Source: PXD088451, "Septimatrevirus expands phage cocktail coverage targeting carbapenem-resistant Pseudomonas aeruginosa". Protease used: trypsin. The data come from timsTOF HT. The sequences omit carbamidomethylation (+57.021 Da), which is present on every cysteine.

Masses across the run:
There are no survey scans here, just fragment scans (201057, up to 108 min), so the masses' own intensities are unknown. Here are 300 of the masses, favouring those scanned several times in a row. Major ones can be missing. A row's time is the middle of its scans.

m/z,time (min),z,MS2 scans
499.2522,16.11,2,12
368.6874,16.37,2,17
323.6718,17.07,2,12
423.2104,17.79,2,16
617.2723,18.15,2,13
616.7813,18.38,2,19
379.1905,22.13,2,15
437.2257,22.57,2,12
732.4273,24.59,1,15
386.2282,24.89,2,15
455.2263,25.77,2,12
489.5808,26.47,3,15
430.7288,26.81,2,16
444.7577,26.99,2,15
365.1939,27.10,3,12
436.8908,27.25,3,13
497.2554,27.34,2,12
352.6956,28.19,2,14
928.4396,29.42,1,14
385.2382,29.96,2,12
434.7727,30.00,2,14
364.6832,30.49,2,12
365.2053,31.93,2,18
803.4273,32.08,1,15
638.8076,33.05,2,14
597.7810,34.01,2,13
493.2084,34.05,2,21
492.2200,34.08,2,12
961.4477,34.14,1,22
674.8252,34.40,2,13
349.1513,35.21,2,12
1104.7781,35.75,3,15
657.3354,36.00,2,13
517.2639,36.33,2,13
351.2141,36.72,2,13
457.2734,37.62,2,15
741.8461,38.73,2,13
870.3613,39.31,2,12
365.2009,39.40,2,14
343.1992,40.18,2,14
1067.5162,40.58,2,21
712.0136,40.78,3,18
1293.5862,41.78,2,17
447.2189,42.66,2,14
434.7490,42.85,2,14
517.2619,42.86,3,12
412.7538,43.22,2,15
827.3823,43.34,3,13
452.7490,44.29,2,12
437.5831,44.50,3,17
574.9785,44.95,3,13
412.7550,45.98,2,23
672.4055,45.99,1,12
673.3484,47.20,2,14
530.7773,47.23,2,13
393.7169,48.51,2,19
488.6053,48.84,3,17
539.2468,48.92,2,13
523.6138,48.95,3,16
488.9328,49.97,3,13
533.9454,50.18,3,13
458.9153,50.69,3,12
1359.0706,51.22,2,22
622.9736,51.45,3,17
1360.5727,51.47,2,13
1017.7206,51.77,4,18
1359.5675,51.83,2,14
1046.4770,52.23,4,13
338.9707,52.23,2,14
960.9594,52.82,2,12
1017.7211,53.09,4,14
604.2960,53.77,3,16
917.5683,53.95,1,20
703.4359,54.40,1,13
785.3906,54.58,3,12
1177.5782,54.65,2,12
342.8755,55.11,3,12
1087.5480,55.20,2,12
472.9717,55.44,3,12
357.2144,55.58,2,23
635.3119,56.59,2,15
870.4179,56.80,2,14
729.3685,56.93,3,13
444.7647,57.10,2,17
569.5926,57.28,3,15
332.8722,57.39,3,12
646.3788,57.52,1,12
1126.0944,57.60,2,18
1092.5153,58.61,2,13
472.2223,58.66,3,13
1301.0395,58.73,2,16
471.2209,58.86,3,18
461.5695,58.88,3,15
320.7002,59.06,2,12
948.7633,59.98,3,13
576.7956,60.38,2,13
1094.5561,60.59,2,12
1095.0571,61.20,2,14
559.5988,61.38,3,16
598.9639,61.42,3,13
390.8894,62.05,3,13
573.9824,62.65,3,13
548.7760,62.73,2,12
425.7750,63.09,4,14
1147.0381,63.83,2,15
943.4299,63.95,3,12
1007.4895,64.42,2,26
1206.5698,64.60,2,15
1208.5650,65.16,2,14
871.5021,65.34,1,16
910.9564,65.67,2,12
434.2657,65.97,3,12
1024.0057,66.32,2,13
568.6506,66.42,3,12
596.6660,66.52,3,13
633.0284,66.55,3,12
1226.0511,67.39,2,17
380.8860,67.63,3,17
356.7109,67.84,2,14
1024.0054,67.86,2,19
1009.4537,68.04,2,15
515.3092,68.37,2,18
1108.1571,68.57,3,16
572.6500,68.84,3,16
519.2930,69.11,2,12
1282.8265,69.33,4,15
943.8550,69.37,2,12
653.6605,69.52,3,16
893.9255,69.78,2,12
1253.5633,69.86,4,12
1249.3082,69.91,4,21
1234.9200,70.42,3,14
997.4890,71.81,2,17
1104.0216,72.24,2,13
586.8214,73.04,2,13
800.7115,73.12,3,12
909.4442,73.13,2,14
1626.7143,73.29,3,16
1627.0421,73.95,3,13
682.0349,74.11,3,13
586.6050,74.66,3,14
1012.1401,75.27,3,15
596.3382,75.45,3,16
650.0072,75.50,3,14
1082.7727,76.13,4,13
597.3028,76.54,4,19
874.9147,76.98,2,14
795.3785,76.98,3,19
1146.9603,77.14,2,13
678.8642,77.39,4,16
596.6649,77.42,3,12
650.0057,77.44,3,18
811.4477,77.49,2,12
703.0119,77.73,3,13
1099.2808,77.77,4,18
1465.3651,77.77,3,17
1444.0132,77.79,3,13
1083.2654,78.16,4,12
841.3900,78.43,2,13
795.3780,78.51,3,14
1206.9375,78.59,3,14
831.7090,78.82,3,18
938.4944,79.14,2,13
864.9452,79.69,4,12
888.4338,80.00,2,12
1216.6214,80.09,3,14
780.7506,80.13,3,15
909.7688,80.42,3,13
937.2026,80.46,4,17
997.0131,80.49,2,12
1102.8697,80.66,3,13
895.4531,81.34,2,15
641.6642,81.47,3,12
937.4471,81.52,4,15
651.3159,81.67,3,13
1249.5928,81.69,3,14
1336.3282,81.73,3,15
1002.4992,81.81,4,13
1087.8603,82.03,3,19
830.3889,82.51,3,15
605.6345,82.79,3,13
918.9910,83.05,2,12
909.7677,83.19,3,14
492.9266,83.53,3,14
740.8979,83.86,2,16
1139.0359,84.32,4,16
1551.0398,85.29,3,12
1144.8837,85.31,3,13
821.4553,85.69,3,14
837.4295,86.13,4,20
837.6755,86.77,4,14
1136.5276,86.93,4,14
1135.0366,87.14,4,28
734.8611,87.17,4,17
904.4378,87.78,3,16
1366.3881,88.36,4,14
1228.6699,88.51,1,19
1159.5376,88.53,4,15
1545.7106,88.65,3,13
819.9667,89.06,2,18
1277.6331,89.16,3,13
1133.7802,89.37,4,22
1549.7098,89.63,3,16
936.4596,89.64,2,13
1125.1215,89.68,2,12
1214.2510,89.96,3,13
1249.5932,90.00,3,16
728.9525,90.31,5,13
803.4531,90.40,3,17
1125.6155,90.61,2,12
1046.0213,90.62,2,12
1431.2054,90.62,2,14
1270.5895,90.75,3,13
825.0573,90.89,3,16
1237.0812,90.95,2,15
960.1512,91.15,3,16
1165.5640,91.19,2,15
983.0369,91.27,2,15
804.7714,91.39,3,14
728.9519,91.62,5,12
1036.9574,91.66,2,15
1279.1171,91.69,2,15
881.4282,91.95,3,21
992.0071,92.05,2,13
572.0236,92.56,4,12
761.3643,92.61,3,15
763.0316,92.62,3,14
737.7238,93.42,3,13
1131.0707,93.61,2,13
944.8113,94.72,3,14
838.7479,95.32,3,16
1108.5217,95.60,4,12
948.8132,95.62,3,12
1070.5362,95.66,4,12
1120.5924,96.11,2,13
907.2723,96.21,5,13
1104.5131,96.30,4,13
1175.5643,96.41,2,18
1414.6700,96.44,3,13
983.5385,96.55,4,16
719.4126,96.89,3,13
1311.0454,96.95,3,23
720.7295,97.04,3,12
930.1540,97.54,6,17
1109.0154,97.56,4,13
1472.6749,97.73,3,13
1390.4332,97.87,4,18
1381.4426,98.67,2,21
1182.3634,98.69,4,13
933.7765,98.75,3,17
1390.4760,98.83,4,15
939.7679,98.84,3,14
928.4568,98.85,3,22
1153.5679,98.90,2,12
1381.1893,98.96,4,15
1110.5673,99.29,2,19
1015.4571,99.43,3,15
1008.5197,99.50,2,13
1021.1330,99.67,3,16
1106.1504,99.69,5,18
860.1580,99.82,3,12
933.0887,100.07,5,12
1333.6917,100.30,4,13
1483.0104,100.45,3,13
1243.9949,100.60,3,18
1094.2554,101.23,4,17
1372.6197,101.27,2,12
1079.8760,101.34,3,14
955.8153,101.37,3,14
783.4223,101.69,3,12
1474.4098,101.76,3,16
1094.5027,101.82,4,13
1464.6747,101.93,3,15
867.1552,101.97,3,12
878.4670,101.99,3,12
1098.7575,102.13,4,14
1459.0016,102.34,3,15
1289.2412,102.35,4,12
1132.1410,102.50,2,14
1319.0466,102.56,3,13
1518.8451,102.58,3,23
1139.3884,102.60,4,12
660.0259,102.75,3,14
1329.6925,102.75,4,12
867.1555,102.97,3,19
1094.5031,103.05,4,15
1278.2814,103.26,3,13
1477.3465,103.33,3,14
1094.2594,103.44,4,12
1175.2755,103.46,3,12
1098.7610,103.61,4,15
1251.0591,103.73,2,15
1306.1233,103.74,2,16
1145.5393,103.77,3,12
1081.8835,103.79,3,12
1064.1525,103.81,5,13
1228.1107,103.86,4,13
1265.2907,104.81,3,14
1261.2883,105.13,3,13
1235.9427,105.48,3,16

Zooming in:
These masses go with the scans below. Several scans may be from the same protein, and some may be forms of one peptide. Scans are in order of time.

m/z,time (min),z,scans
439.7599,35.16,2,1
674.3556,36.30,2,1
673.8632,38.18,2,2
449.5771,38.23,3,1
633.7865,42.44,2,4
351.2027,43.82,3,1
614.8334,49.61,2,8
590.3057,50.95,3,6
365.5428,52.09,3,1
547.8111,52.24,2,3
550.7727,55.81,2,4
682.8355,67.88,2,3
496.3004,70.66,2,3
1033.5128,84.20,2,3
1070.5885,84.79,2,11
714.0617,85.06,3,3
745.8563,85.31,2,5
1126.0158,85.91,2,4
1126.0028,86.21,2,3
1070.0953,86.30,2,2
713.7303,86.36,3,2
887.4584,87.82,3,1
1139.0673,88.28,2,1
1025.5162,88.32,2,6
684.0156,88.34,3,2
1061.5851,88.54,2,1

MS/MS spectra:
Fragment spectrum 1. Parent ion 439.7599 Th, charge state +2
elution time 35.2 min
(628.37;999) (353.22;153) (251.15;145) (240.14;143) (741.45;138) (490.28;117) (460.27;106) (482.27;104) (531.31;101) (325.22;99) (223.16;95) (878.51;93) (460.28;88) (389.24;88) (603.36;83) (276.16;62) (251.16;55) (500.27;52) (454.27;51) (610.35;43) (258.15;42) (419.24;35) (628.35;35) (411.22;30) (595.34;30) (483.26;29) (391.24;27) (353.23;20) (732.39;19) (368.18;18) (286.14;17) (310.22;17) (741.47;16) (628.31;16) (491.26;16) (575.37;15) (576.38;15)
Peptide: HLPAALEK (confidence 0.99)
Fragment ions: a2 223.16, PAA internal 240.14, b2 251.15, y2-H2O 258.15, y2 276.16, LPAA internal 353.22, y3 389.24, a4 391.24, b4 419.24, y4 460.27, b5 490.28, y5 531.31, b6 603.36, y6-H2O 610.35, y6 628.37, b7 732.39, y7 741.45, precursor 878.51

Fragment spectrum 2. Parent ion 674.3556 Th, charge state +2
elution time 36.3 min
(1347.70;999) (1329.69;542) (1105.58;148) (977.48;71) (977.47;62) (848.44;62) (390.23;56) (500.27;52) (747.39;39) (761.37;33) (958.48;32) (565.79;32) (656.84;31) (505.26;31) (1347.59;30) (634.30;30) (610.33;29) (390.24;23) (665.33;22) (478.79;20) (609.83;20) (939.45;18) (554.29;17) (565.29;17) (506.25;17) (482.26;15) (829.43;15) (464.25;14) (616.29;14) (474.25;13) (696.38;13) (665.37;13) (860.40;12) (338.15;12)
Peptide: ELKETLEN[Deamidated]SGVK (confidence 0.99)
Fragment ions: y4 390.23, b4-H2O 482.26, b4 500.27, y5 505.26, y11++ 609.83, y11++ isotope 610.33, y6-H2O 616.29, y6 634.30, y7 747.39, y8 848.44, b8 958.48, y9 977.48, y10 1105.58, precursor 1347.70

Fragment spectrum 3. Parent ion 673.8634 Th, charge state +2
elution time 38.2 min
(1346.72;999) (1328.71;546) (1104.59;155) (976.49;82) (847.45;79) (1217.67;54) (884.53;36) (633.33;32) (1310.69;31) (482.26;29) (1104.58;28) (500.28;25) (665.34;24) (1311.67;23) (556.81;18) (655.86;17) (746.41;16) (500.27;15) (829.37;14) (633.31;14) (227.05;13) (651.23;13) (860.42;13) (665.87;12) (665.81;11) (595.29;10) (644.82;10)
Compared with scan 2, the neutral mass is about 0.98 Da lighter. Recurring here: that scan's b4. Moved by the same mass: that scan's y6 to 633.33, y7 to 746.41, y8 to 847.45, y9 to 976.49, y10 to 1104.59.
Peptide: ELKETLENSGVK (confidence 0.99)
Fragment ions: b4-H2O 482.26, b4 500.27, y6 633.33, precursor-NH3++ 665.34, y7 746.41, y8 847.45, y9 976.49, y10 1104.59, y11 1217.67, precursor 1346.72

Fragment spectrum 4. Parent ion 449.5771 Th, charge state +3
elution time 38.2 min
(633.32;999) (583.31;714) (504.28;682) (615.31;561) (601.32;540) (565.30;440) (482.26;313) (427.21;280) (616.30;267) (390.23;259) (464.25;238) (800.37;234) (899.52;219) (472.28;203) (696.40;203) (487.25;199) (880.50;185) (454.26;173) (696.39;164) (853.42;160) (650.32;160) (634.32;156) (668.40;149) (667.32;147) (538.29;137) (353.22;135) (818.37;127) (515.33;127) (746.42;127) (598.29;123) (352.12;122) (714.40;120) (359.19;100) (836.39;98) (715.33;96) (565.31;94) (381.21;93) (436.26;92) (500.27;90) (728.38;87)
The same neutral mass as scan 3, at another charge and at about the same time. The peaks in common include scan 3's b4, y6 and y7.
Peptide: ELKETLENSGVK (confidence 0.90)
Fragment ions: b3-H2O 353.22, KET internal 359.19, y4 390.23, a4 472.28, b4-H2O 482.26, y5-NH3 487.25, b4 500.27, y5 504.28, b5-H2O 583.31, b5 601.32, y6-H2O 615.31, y6-NH3 616.30, y6 633.32, b6-H2O 696.39, b6 714.40, y7-H2O 728.38, y7 746.42

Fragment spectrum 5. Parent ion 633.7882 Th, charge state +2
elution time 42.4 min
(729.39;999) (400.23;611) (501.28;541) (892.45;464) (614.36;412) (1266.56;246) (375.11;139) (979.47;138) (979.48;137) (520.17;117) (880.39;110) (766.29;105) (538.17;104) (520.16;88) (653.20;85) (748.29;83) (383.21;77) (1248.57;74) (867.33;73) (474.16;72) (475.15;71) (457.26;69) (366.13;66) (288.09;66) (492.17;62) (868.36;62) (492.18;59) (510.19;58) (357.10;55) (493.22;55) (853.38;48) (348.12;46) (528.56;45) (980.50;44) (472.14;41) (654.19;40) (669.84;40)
Peptide: DGDSYDLTPAGR (confidence 0.99)
Fragment ions: b3 288.09, DSY-H2O internal 348.12, b4-H2O 357.10, DSY internal 366.13, b4 375.11, y4-NH3 383.21, y4 400.23, y5 501.28, a5 510.19, b5-H2O 520.17, b5 538.17, y6 614.36, b6 653.20, y7 729.39, b7-H2O 748.29, b7 766.29, b8 867.33, y8 892.45, y9 979.48, precursor 1266.56

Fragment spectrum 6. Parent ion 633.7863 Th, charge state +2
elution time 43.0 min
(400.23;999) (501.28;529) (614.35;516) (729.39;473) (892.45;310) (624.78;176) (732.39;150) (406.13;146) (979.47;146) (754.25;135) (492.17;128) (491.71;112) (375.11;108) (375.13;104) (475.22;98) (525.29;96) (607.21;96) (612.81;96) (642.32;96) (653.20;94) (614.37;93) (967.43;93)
The same precursor as scan 5. Recurring here: scan 5's b4, b6, y4, y5, y6, y7 and y8.
Peptide: DGDSYDLTPAGR (confidence 0.99)
Fragment ions: b4 375.11, y4 400.23, y5 501.28, y6 614.35, precursor-H2O++ 624.78, b6 653.20, y7 729.39, y8 892.45

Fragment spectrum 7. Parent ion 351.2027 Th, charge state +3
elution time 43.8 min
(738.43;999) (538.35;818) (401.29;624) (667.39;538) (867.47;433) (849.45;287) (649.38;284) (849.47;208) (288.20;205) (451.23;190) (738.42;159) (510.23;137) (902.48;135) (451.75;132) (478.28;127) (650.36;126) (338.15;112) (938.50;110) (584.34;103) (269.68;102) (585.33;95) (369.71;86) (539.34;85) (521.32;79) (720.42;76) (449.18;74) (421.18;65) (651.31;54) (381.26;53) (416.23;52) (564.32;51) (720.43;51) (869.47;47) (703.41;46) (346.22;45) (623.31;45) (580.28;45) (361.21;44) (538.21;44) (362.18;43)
Peptide: LAEAEHLLR (confidence 0.99)
Fragment ions: y4++ 269.68, y2 288.20, AEH internal 338.15, y6-NH3++ 361.21, y6++ 369.71, y3 401.29, AEHL internal 451.23, y4-NH3 521.32, y4 538.35, y5-H2O 649.38, y5-NH3 650.36, b6 651.31, y5 667.39, y6-H2O 720.42, y6 738.43, y7-H2O 849.45, y7 867.47, y8 938.50

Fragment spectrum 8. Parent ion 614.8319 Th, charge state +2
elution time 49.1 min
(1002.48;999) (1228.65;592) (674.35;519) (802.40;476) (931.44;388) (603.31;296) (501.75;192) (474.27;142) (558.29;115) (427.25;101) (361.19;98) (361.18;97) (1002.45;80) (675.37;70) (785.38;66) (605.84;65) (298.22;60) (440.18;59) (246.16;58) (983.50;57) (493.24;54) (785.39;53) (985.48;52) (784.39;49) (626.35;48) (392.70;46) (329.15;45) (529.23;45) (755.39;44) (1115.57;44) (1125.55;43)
Peptide: LLAEQAELDAR (confidence 0.99)
Fragment ions: y2 246.16, b3 298.22, AEQ internal 329.15, y3 361.18, y7-H2O++ 392.70, b4 427.25, y4 474.27, y9-NH3++ 493.24, y9++ 501.75, y10++ 558.29, y5 603.31, precursor-H2O++ 605.84, b6 626.35, y6 674.35, b7 755.39, y7-H2O 784.39, y7-NH3 785.38, y7 802.40, y8 931.44, b9 983.50, y9 1002.48, y10 1115.57, precursor 1228.65

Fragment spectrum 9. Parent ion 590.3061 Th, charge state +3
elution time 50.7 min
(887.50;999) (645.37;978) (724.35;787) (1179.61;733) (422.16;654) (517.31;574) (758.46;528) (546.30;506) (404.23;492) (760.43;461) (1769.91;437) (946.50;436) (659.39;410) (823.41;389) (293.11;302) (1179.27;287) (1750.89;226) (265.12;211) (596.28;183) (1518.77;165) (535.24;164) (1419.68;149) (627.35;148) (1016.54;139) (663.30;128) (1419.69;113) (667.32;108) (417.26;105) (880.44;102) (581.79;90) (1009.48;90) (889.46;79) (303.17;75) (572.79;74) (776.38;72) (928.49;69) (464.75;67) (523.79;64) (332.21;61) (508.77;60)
Peptide: HLVMDAGVGETLEGGKR (confidence 0.99)
Fragment ions: b3-H2O 332.21, y4 417.26, y9-H2O++ 464.75, y5 546.30, b5 596.28, y6 659.39, b6 667.32, b7 724.35, y7 760.43, b8 823.41, b9 880.44, y8 889.46, y9-H2O 928.49, y9 946.50, b10 1009.48, y14 1419.69, y15 1518.77
Apparently also in the isolation window: YEELQITAGR (2+), giving b2 293.11, y4 404.23, b3 422.16, y5 517.31, b4 535.24, y6 645.37, b5 663.30, y7 758.46, y8 887.50, y9 1016.54

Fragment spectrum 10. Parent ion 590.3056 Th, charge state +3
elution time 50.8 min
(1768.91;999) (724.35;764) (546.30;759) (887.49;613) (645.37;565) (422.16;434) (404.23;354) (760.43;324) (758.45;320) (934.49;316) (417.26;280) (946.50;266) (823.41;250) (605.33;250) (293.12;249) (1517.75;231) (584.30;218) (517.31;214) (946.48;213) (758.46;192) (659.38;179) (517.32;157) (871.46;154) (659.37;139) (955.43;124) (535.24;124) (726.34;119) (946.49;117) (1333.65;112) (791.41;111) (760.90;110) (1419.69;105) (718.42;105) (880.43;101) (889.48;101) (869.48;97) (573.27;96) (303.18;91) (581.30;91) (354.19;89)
The same precursor as scan 9 and at about the same time. Shared peaks include scan 9's b9, y4, y5, y6, y7, y8, y9 and y14.
Peptide: HLVMDAGVGETLEGGKR (confidence 0.99)
Fragment ions: y4 417.26, y5 546.30, precursor-H2O+++ 584.30, y6 659.38, b7 724.35, y7 760.43, b8 823.41, y8-H2O 871.46, b9 880.43, y8 889.48, y9 946.49, y14 1419.69, precursor 1768.91
Apparently also in the isolation window: YEELQITAGR (2+), giving b2 293.12, y3 303.18, y4 404.23, b3 422.16, y5 517.31, b4 535.24, y6 645.37, y7 758.45, y8 887.49

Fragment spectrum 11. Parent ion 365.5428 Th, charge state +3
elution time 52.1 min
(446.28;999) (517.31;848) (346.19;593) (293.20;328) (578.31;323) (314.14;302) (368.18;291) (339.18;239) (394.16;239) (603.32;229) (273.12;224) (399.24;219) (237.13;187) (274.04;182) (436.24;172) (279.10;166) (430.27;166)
Peptide: VHMPLAGTLR (confidence 0.90)
Fragment ions: b2 237.13, b3 368.18, y4 446.28, y5 517.31, b5 578.31

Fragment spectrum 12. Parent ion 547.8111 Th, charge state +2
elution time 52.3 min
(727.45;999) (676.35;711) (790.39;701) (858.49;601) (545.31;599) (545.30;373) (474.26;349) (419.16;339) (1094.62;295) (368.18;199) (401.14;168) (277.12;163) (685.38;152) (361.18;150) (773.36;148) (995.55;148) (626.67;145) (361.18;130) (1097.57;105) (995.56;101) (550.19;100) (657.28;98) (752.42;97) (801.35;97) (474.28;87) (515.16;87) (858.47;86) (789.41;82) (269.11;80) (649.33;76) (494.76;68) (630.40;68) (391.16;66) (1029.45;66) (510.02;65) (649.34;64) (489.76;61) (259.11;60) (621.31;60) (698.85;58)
Peptide: VHMPLAGTLR (confidence 0.99)
Fragment ions: b3 368.18, y9-NH3++ 489.76, y6 630.40, y7 727.45, b8-H2O 789.41, y8 858.49, y9 995.55, precursor 1094.62

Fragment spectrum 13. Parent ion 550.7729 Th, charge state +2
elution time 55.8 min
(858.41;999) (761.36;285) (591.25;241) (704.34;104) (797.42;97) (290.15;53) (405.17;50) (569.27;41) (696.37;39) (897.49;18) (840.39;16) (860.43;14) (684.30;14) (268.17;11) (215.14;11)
Peptide: LEPGIWDDR (confidence 0.99)
Fragment ions: a2 215.14, PGI internal 268.17, y2 290.15, y3 405.17, PGIWD internal 569.27, y4 591.25, PGIWDD internal 684.30, b6 696.37, y5 704.34, y6 761.36, y7-H2O 840.39, y7 858.41

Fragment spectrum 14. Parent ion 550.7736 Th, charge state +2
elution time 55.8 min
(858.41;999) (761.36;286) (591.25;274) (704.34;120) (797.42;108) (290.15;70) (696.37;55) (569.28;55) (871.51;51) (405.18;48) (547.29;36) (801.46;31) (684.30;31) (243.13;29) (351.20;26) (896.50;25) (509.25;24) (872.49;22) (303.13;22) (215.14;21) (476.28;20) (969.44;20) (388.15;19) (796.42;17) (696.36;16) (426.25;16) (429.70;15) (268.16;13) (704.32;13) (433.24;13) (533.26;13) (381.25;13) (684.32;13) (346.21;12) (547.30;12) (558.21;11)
The same precursor as scan 13 and at about the same time. Shared peaks include that scan's b6, y2, y3, y4, y5, y6 and y7.
Peptide: LEPGIWDDR (confidence 0.99)
Fragment ions: a2 215.14, b2 243.13, y2 290.15, y3-NH3 388.15, y3 405.18, PGIWD internal 569.28, y4 591.25, PGIWDD internal 684.30, b6 696.37, y5 704.34, y6 761.36, y7 858.41, y8-H2O 969.44

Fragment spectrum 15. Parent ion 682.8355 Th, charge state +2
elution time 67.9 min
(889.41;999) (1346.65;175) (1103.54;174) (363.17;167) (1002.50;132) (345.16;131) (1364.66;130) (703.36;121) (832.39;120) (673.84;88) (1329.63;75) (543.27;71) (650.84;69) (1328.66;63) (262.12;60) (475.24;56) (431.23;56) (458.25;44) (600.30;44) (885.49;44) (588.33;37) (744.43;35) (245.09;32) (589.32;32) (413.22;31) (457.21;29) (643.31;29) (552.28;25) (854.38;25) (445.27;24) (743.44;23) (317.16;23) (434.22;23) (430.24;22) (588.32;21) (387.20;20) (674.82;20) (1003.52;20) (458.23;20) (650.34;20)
Peptide: FNTIGEDLNWR (confidence 0.99)
Fragment ions: b2-NH3 245.09, b2 262.12, b3-H2O 345.16, b3 363.17, b4-H2O 458.23, y3 475.24, y9-H2O++ 543.27, y9++ 552.28, y4 588.32, y10-H2O++ 600.30, y5 703.36, y6 832.39, y7 889.41, y8 1002.50, y9 1103.54, precursor 1364.66

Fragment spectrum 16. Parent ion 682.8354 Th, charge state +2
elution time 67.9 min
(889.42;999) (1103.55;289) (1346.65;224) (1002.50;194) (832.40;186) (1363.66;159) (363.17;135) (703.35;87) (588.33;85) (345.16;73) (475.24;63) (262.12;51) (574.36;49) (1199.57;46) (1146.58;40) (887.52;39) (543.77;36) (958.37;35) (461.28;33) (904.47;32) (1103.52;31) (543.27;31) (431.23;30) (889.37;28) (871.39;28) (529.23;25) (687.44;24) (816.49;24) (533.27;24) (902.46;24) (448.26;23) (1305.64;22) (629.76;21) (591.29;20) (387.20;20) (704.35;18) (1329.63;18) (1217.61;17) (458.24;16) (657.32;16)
The same precursor as scan 15 and at about the same time. Shared peaks include that scan's b3, y3, y4, y5, y6, y7, y8 and y9.
Peptide: FNTIGEDLNWR (confidence 0.99)
Fragment ions: b2 262.12, b3-H2O 345.16, b3 363.17, b4-H2O 458.24, y3 475.24, b5 533.27, y9-H2O++ 543.27, y9-H2O++ isotope 543.77, y4 588.33, y5 703.35, y6 832.40, y7 889.42, y8 1002.50, y9 1103.55, y10-H2O 1199.57

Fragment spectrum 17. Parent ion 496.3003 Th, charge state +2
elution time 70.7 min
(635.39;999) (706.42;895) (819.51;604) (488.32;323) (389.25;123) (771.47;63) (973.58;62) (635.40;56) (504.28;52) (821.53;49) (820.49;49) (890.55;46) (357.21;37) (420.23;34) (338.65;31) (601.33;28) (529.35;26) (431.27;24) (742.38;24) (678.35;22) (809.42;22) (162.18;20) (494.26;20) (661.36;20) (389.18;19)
Peptide: TLAAFVLTR (confidence 0.85); TALAFVLTR (confidence 0.15)
Fragment ions, taking the likeliest candidate: b4 357.21, y3 389.25, y4 488.32, b5 504.28, y5 635.39, y6 706.42, y8 890.55

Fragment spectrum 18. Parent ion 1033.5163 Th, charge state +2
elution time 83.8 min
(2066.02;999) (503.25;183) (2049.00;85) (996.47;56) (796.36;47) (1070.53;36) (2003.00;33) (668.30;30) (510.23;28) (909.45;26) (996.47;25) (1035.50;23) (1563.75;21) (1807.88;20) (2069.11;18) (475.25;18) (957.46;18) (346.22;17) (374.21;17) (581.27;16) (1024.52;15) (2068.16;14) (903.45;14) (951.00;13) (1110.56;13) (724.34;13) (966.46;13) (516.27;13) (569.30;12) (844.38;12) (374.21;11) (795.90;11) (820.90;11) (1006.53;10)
Peptide: M[Oxidation]LLEPDELISIQSAYDGR (confidence 0.99)
Fragment ions: a3 346.22, b3 374.21, a4 475.25, b4 503.25, y4 510.23, y5 581.27, y6 668.30, y7 796.36, b7 844.38, y16++ 903.45, y8 909.45, y17-H2O++ 951.00, b8 957.46, y9 996.47, b9 1070.53, y14 1563.75, precursor 2066.02

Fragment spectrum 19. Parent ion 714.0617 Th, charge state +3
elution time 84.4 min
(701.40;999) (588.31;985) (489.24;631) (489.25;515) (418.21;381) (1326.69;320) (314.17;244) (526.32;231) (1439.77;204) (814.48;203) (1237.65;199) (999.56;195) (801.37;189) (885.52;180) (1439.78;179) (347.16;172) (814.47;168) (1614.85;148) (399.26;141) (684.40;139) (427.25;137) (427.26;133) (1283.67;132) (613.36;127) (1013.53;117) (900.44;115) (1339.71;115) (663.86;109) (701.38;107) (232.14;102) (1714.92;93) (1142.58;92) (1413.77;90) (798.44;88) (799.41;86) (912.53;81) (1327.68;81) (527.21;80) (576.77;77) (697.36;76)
Peptide: LAEIVSGLQETNALLVAAN[Deamidated]GR (confidence 0.98)
Fragment ions: y2 232.14, b3 314.17, a4 399.26, y4 418.21, b4 427.25, y5 489.24, b5 526.32, y6 588.31, b6 613.36, y7 701.40, y16-NH3++ 799.41, y8 814.48, y9 885.52, y10 999.56, b12-H2O 1237.65, b13 1326.69, y13-H2O 1339.71, b14 1439.77, y16 1614.85

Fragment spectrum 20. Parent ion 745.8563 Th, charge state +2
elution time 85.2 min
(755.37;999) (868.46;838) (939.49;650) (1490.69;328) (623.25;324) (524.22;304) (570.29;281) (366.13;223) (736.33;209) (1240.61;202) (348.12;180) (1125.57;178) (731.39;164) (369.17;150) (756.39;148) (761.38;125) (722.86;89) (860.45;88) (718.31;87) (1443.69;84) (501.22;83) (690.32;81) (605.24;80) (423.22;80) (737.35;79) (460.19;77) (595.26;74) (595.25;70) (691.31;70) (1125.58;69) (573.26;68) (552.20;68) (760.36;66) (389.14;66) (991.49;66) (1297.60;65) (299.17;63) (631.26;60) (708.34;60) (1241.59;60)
Peptide: YSDWALGQFFEK (confidence 0.99)
Fragment ions: LGQ internal 299.17, b3-H2O 348.12, b3 366.13, y3 423.22, a4 524.22, b4 552.20, y4 570.29, a5 595.25, b5-H2O 605.24, b5 623.25, a6 708.34, b6-H2O 718.31, b6 736.33, precursor-NH3++ 737.35, y6 755.37, y7 868.46, y8 939.49, y9 1125.57, y10 1240.61, precursor 1490.69

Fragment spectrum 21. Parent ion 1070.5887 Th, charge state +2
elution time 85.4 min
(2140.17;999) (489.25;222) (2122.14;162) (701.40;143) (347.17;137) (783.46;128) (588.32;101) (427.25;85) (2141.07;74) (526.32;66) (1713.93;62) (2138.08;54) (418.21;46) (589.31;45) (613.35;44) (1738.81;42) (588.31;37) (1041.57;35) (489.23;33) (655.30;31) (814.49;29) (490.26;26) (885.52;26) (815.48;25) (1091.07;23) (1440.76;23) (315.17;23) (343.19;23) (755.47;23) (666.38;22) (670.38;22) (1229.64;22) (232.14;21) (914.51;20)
The same neutral mass as scan 19, in a different charge state. Recurring here: that scan's b6, y2, y4, y5, y6, y7, y8 and y9.
Peptide: LAEIVSGLQETNALLVAAN[Deamidated]GR (confidence 0.98)
Fragment ions: y2 232.14, y3 347.17, y4 418.21, b4 427.25, y5 489.25, b5 526.32, y6 588.31, b6 613.35, b7 670.38, y7 701.40, b8 783.46, y8 814.49, y9 885.52, y12 1229.64, y17 1713.93, precursor 2140.17

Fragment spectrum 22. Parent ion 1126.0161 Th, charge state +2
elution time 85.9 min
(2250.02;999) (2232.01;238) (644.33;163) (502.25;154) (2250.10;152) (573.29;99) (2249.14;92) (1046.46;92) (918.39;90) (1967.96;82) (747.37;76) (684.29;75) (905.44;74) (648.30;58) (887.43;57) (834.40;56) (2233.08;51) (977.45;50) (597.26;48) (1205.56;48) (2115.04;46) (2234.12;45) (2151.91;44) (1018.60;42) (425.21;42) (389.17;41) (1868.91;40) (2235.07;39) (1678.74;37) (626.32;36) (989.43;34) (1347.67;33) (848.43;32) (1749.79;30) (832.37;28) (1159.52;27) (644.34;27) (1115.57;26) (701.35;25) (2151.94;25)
Peptide: DTTAIAAGFEDLGASFSN[Deamidated]GSYR (confidence 0.95)
Fragment ions: y3 425.21, b5 502.25, b6 573.29, y5 597.26, b7-H2O 626.32, b7 644.33, y6 684.29, b8 701.35, b9 848.43, y8 918.39, b10 977.45, y9 989.43, y10 1046.46, y11 1159.52, b12 1205.56, y16 1678.74, y17 1749.79

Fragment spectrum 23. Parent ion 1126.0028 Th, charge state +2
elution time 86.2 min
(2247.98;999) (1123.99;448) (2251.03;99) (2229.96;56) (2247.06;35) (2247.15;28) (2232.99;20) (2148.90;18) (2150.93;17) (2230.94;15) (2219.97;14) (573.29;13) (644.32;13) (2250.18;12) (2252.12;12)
Peptide: DTTAIAAGFEDLGASFSN[Deamidated]GSYR (confidence 0.35)
Fragment ions: b6 573.29, b7 644.32, precursor 2251.03

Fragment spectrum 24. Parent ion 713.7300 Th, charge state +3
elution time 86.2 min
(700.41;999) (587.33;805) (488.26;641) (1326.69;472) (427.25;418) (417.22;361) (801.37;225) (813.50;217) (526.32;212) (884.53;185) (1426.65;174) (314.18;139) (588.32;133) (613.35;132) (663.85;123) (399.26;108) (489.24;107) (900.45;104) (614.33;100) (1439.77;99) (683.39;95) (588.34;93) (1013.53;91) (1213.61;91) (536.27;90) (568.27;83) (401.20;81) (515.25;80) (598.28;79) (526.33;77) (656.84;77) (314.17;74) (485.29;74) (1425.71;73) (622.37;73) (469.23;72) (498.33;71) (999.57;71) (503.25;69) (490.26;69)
Relative to scan 21, the neutral mass is about 0.99 Da lighter. The peaks in common include that scan's b4, b5 and b6. Shifted by that mass: scan 21's y4 to 417.22, y5 to 488.26, y6 to 587.33, y7 to 700.41, y8 to 813.50.
Peptide: LAEIVSGLQETNALLVAANGR (confidence 0.99)
Fragment ions: b3 314.17, y4 417.22, b4 427.25, y5 488.26, a5 498.33, b5 526.32, y6 587.33, b6 613.35, y7-NH3 683.39, y7 700.41, y8 813.50, y9 884.53, b13 1326.69, b14 1439.77

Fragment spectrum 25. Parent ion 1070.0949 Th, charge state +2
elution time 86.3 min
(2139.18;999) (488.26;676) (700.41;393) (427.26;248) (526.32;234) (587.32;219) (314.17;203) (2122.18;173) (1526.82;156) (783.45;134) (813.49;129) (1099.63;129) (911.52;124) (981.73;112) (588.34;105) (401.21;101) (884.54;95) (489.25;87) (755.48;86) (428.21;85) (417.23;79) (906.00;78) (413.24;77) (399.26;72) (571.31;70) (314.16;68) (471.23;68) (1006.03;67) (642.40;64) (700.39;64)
The same neutral mass as scan 24, at another charge and at about the same time. Shared peaks include scan 24's b3, b4, b5, y5, y6, y7, y8 and y9.
Peptide: LAEIVSGLQETNALLVAANGR (confidence 0.99)
Fragment ions: b3 314.17, b4 427.26, GLQE internal 428.21, y5-NH3 471.23, y5 488.26, b5 526.32, y6 587.32, y7 700.41, b8 783.45, y8 813.49, y9 884.54, b9 911.52, y11 1099.63, y15 1526.82, precursor 2139.18

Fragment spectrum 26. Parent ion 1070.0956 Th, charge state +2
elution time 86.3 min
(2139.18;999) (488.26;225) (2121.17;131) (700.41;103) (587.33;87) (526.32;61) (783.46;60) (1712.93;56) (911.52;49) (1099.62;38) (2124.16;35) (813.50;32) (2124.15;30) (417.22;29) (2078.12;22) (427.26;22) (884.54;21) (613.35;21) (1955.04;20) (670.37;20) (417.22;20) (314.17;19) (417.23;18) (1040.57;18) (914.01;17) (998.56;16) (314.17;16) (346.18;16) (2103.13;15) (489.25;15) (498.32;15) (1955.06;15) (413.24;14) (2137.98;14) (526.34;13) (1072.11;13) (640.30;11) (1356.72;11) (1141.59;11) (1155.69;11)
Same precursor as scan 25 and at about the same time. The peaks in common include scan 25's b8, b9, y5, y6, y7, y8, y9 and y11.
Peptide: LAEIVSGLQETNALLVAANGR (confidence 0.99)
Fragment ions: b3 314.17, y3 346.18, y4 417.22, b4 427.26, y5 488.26, a5 498.32, b5 526.32, y6 587.33, b6 613.35, b7 670.37, y7 700.41, b8 783.46, y8 813.50, y9 884.54, b9 911.52, y10 998.56, b10 1040.57, y11 1099.62, y13 1356.72, y17 1712.93, y19 1955.06, precursor 2139.18

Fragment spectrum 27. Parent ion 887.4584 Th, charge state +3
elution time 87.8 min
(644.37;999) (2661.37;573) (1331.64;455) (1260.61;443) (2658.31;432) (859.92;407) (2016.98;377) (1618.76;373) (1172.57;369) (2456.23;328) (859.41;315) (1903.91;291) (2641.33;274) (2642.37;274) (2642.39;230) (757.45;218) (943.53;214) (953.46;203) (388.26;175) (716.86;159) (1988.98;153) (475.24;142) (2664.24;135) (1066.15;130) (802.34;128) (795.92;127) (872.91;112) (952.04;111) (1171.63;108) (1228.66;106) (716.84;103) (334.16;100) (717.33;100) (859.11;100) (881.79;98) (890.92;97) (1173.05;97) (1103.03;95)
Peptide: YRPQLNMDEIATGEVWLGQAALGK (confidence 0.90)
Fragment ions: y4 388.26, y7 644.37, b12++ 716.84, y8 757.45, b15++ 859.41, b15++ isotope 859.92, precursor-NH3+++ 881.79, y9 943.53, y11 1171.63, b21++ 1172.57, y12 1228.66, b10 1260.61, b11 1331.64, b14 1618.76, b16 1903.91, a17 1988.98, b17 2016.98

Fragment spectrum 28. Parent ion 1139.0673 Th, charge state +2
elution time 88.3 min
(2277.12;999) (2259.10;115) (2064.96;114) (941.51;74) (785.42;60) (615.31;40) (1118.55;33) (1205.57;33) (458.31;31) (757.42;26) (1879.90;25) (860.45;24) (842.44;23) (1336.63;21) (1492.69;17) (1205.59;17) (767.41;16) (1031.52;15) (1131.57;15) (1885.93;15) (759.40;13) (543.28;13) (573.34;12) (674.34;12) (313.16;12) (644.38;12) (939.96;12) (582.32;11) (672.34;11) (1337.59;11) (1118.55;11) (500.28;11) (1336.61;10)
Peptide: VLWTDGLGVMSSGNTDADGLLR (confidence 0.99)
Fragment ions: y4 458.31, b4 500.28, y5 573.34, b5 615.31, y6 644.38, b6 672.34, a7 757.42, y7 759.40, b7-H2O 767.41, b7 785.42, b8 842.44, y8 860.45, y19++ 939.96, b9 941.51, y10 1031.52, y11 1118.55, y12 1205.57, y13 1336.61, y15 1492.69, y20 2064.96, precursor 2277.12

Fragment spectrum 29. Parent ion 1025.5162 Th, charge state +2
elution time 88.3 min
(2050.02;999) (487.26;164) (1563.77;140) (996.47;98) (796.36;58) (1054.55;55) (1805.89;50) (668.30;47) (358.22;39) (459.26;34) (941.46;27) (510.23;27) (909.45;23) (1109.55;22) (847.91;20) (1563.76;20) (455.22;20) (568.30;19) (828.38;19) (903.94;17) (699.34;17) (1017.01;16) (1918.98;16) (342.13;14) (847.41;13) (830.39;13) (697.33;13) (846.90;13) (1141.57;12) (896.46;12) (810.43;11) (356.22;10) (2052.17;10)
Relative to scan 18, the neutral mass is about 16.00 Da lighter. Recurring here: scan 18's y4, y6, y7, y8, y9 and y14. Shifted by that mass: that scan's b3 to 358.22, b4 to 487.26, b7 to 828.38, b8 to 941.46, b9 to 1054.55.
Peptide: MLLEPDELISIQSAYDGR (confidence 0.99)
Fragment ions: LLE internal 356.22, b3 358.22, LEPD internal 455.22, a4 459.26, b4 487.26, y4 510.23, PDELI internal 568.30, y6 668.30, b6 699.34, y7 796.36, b7 828.38, y15++ 846.90, y8 909.45, b8 941.46, y9 996.47, b9 1054.55, y10 1109.55, b10 1141.57, y14 1563.76, y16 1805.89, y17 1918.98, precursor 2050.02

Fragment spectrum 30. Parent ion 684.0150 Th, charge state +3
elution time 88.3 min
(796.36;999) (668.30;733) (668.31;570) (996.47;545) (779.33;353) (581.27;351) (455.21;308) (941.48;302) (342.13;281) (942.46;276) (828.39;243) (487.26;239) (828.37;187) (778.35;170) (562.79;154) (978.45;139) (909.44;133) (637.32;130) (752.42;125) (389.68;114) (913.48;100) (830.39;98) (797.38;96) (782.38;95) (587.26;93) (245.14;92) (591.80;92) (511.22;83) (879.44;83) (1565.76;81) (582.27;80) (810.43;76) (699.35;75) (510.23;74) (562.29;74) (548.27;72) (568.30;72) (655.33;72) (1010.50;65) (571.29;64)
The same neutral mass as scan 29, at another charge and at about the same time. The peaks in common include that scan's b6, b7, b8, y4, y6, y7, y8 and y9.
Peptide: MLLEPDELISIQSAYDGR (confidence 0.99)
Fragment ions: EPD internal 342.13, y7-H2O++ 389.68, LEPD internal 455.21, b4 487.26, y4 510.23, PDELI internal 568.30, y5 581.27, PDELIS internal 655.33, y6 668.30, b6 699.35, y7-H2O 778.35, y7-NH3 779.33, y14++ 782.38, y7 796.36, b7 828.37, y8 909.44, b8 941.48, y9-H2O 978.45, y9 996.47

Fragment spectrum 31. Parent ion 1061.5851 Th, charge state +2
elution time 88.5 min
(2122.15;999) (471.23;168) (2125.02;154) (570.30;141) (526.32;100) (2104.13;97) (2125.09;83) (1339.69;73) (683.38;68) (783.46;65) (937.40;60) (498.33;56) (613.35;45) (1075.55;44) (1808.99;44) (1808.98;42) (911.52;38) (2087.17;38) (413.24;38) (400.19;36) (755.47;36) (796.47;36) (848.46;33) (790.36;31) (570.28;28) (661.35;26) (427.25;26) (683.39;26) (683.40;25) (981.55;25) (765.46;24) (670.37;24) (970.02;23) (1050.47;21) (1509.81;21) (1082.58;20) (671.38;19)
Compared with scan 24, the neutral mass is about 17.01 Da lighter. The peaks in common include that scan's b4, b5 and b6. Shifted by that mass: scan 24's y6 to 570.30, y7 to 683.39, y8 to 796.47.
Peptide: LAEIVSGLQETNALLVAAN[Ammonia-loss]GR (confidence 0.70)
Fragment ions: y4 400.19, AEIV internal 413.24, b4 427.25, y5 471.23, a5 498.33, b5 526.32, y6 570.30, b6 613.35, y13-H2O++ 661.35, b7 670.37, y7 683.39, a8 755.47, b8-H2O 765.46, b8 783.46, y8 796.47, y17++ 848.46, b9 911.52, y10 981.55, y11 1082.58, y13 1339.69, y15 1509.81, y18 1808.99, precursor 2122.15

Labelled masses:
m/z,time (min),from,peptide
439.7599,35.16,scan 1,HLPAALEK
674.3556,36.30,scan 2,ELKETLEN[Deamidated]SGVK
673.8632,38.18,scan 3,ELKETLENSGVK
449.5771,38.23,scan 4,ELKETLENSGVK
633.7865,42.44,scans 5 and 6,DGDSYDLTPAGR
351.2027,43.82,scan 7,LAEAEHLLR
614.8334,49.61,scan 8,LLAEQAELDAR
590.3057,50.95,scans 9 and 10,HLVMDAGVGETLEGGKR
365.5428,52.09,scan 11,VHMPLAGTLR
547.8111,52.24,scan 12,VHMPLAGTLR
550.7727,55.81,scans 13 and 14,LEPGIWDDR
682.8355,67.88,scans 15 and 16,FNTIGEDLNWR
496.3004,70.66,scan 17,TLAAFVLTR
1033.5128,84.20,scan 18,M[Oxidation]LLEPDELISIQSAYDGR
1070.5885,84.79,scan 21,LAEIVSGLQETNALLVAAN[Deamidated]GR
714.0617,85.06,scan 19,LAEIVSGLQETNALLVAAN[Deamidated]GR
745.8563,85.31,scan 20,YSDWALGQFFEK
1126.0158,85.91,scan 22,DTTAIAAGFEDLGASFSN[Deamidated]GSYR
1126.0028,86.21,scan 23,DTTAIAAGFEDLGASFSN[Deamidated]GSYR (only a guess)
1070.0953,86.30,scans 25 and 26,LAEIVSGLQETNALLVAANGR
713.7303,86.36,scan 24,LAEIVSGLQETNALLVAANGR
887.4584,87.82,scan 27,YRPQLNMDEIATGEVWLGQAALGK
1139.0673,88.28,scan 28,VLWTDGLGVMSSGNTDADGLLR
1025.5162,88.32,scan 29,MLLEPDELISIQSAYDGR
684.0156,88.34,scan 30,MLLEPDELISIQSAYDGR
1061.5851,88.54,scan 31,LAEIVSGLQETNALLVAAN[Ammonia-loss]GR (uncertain)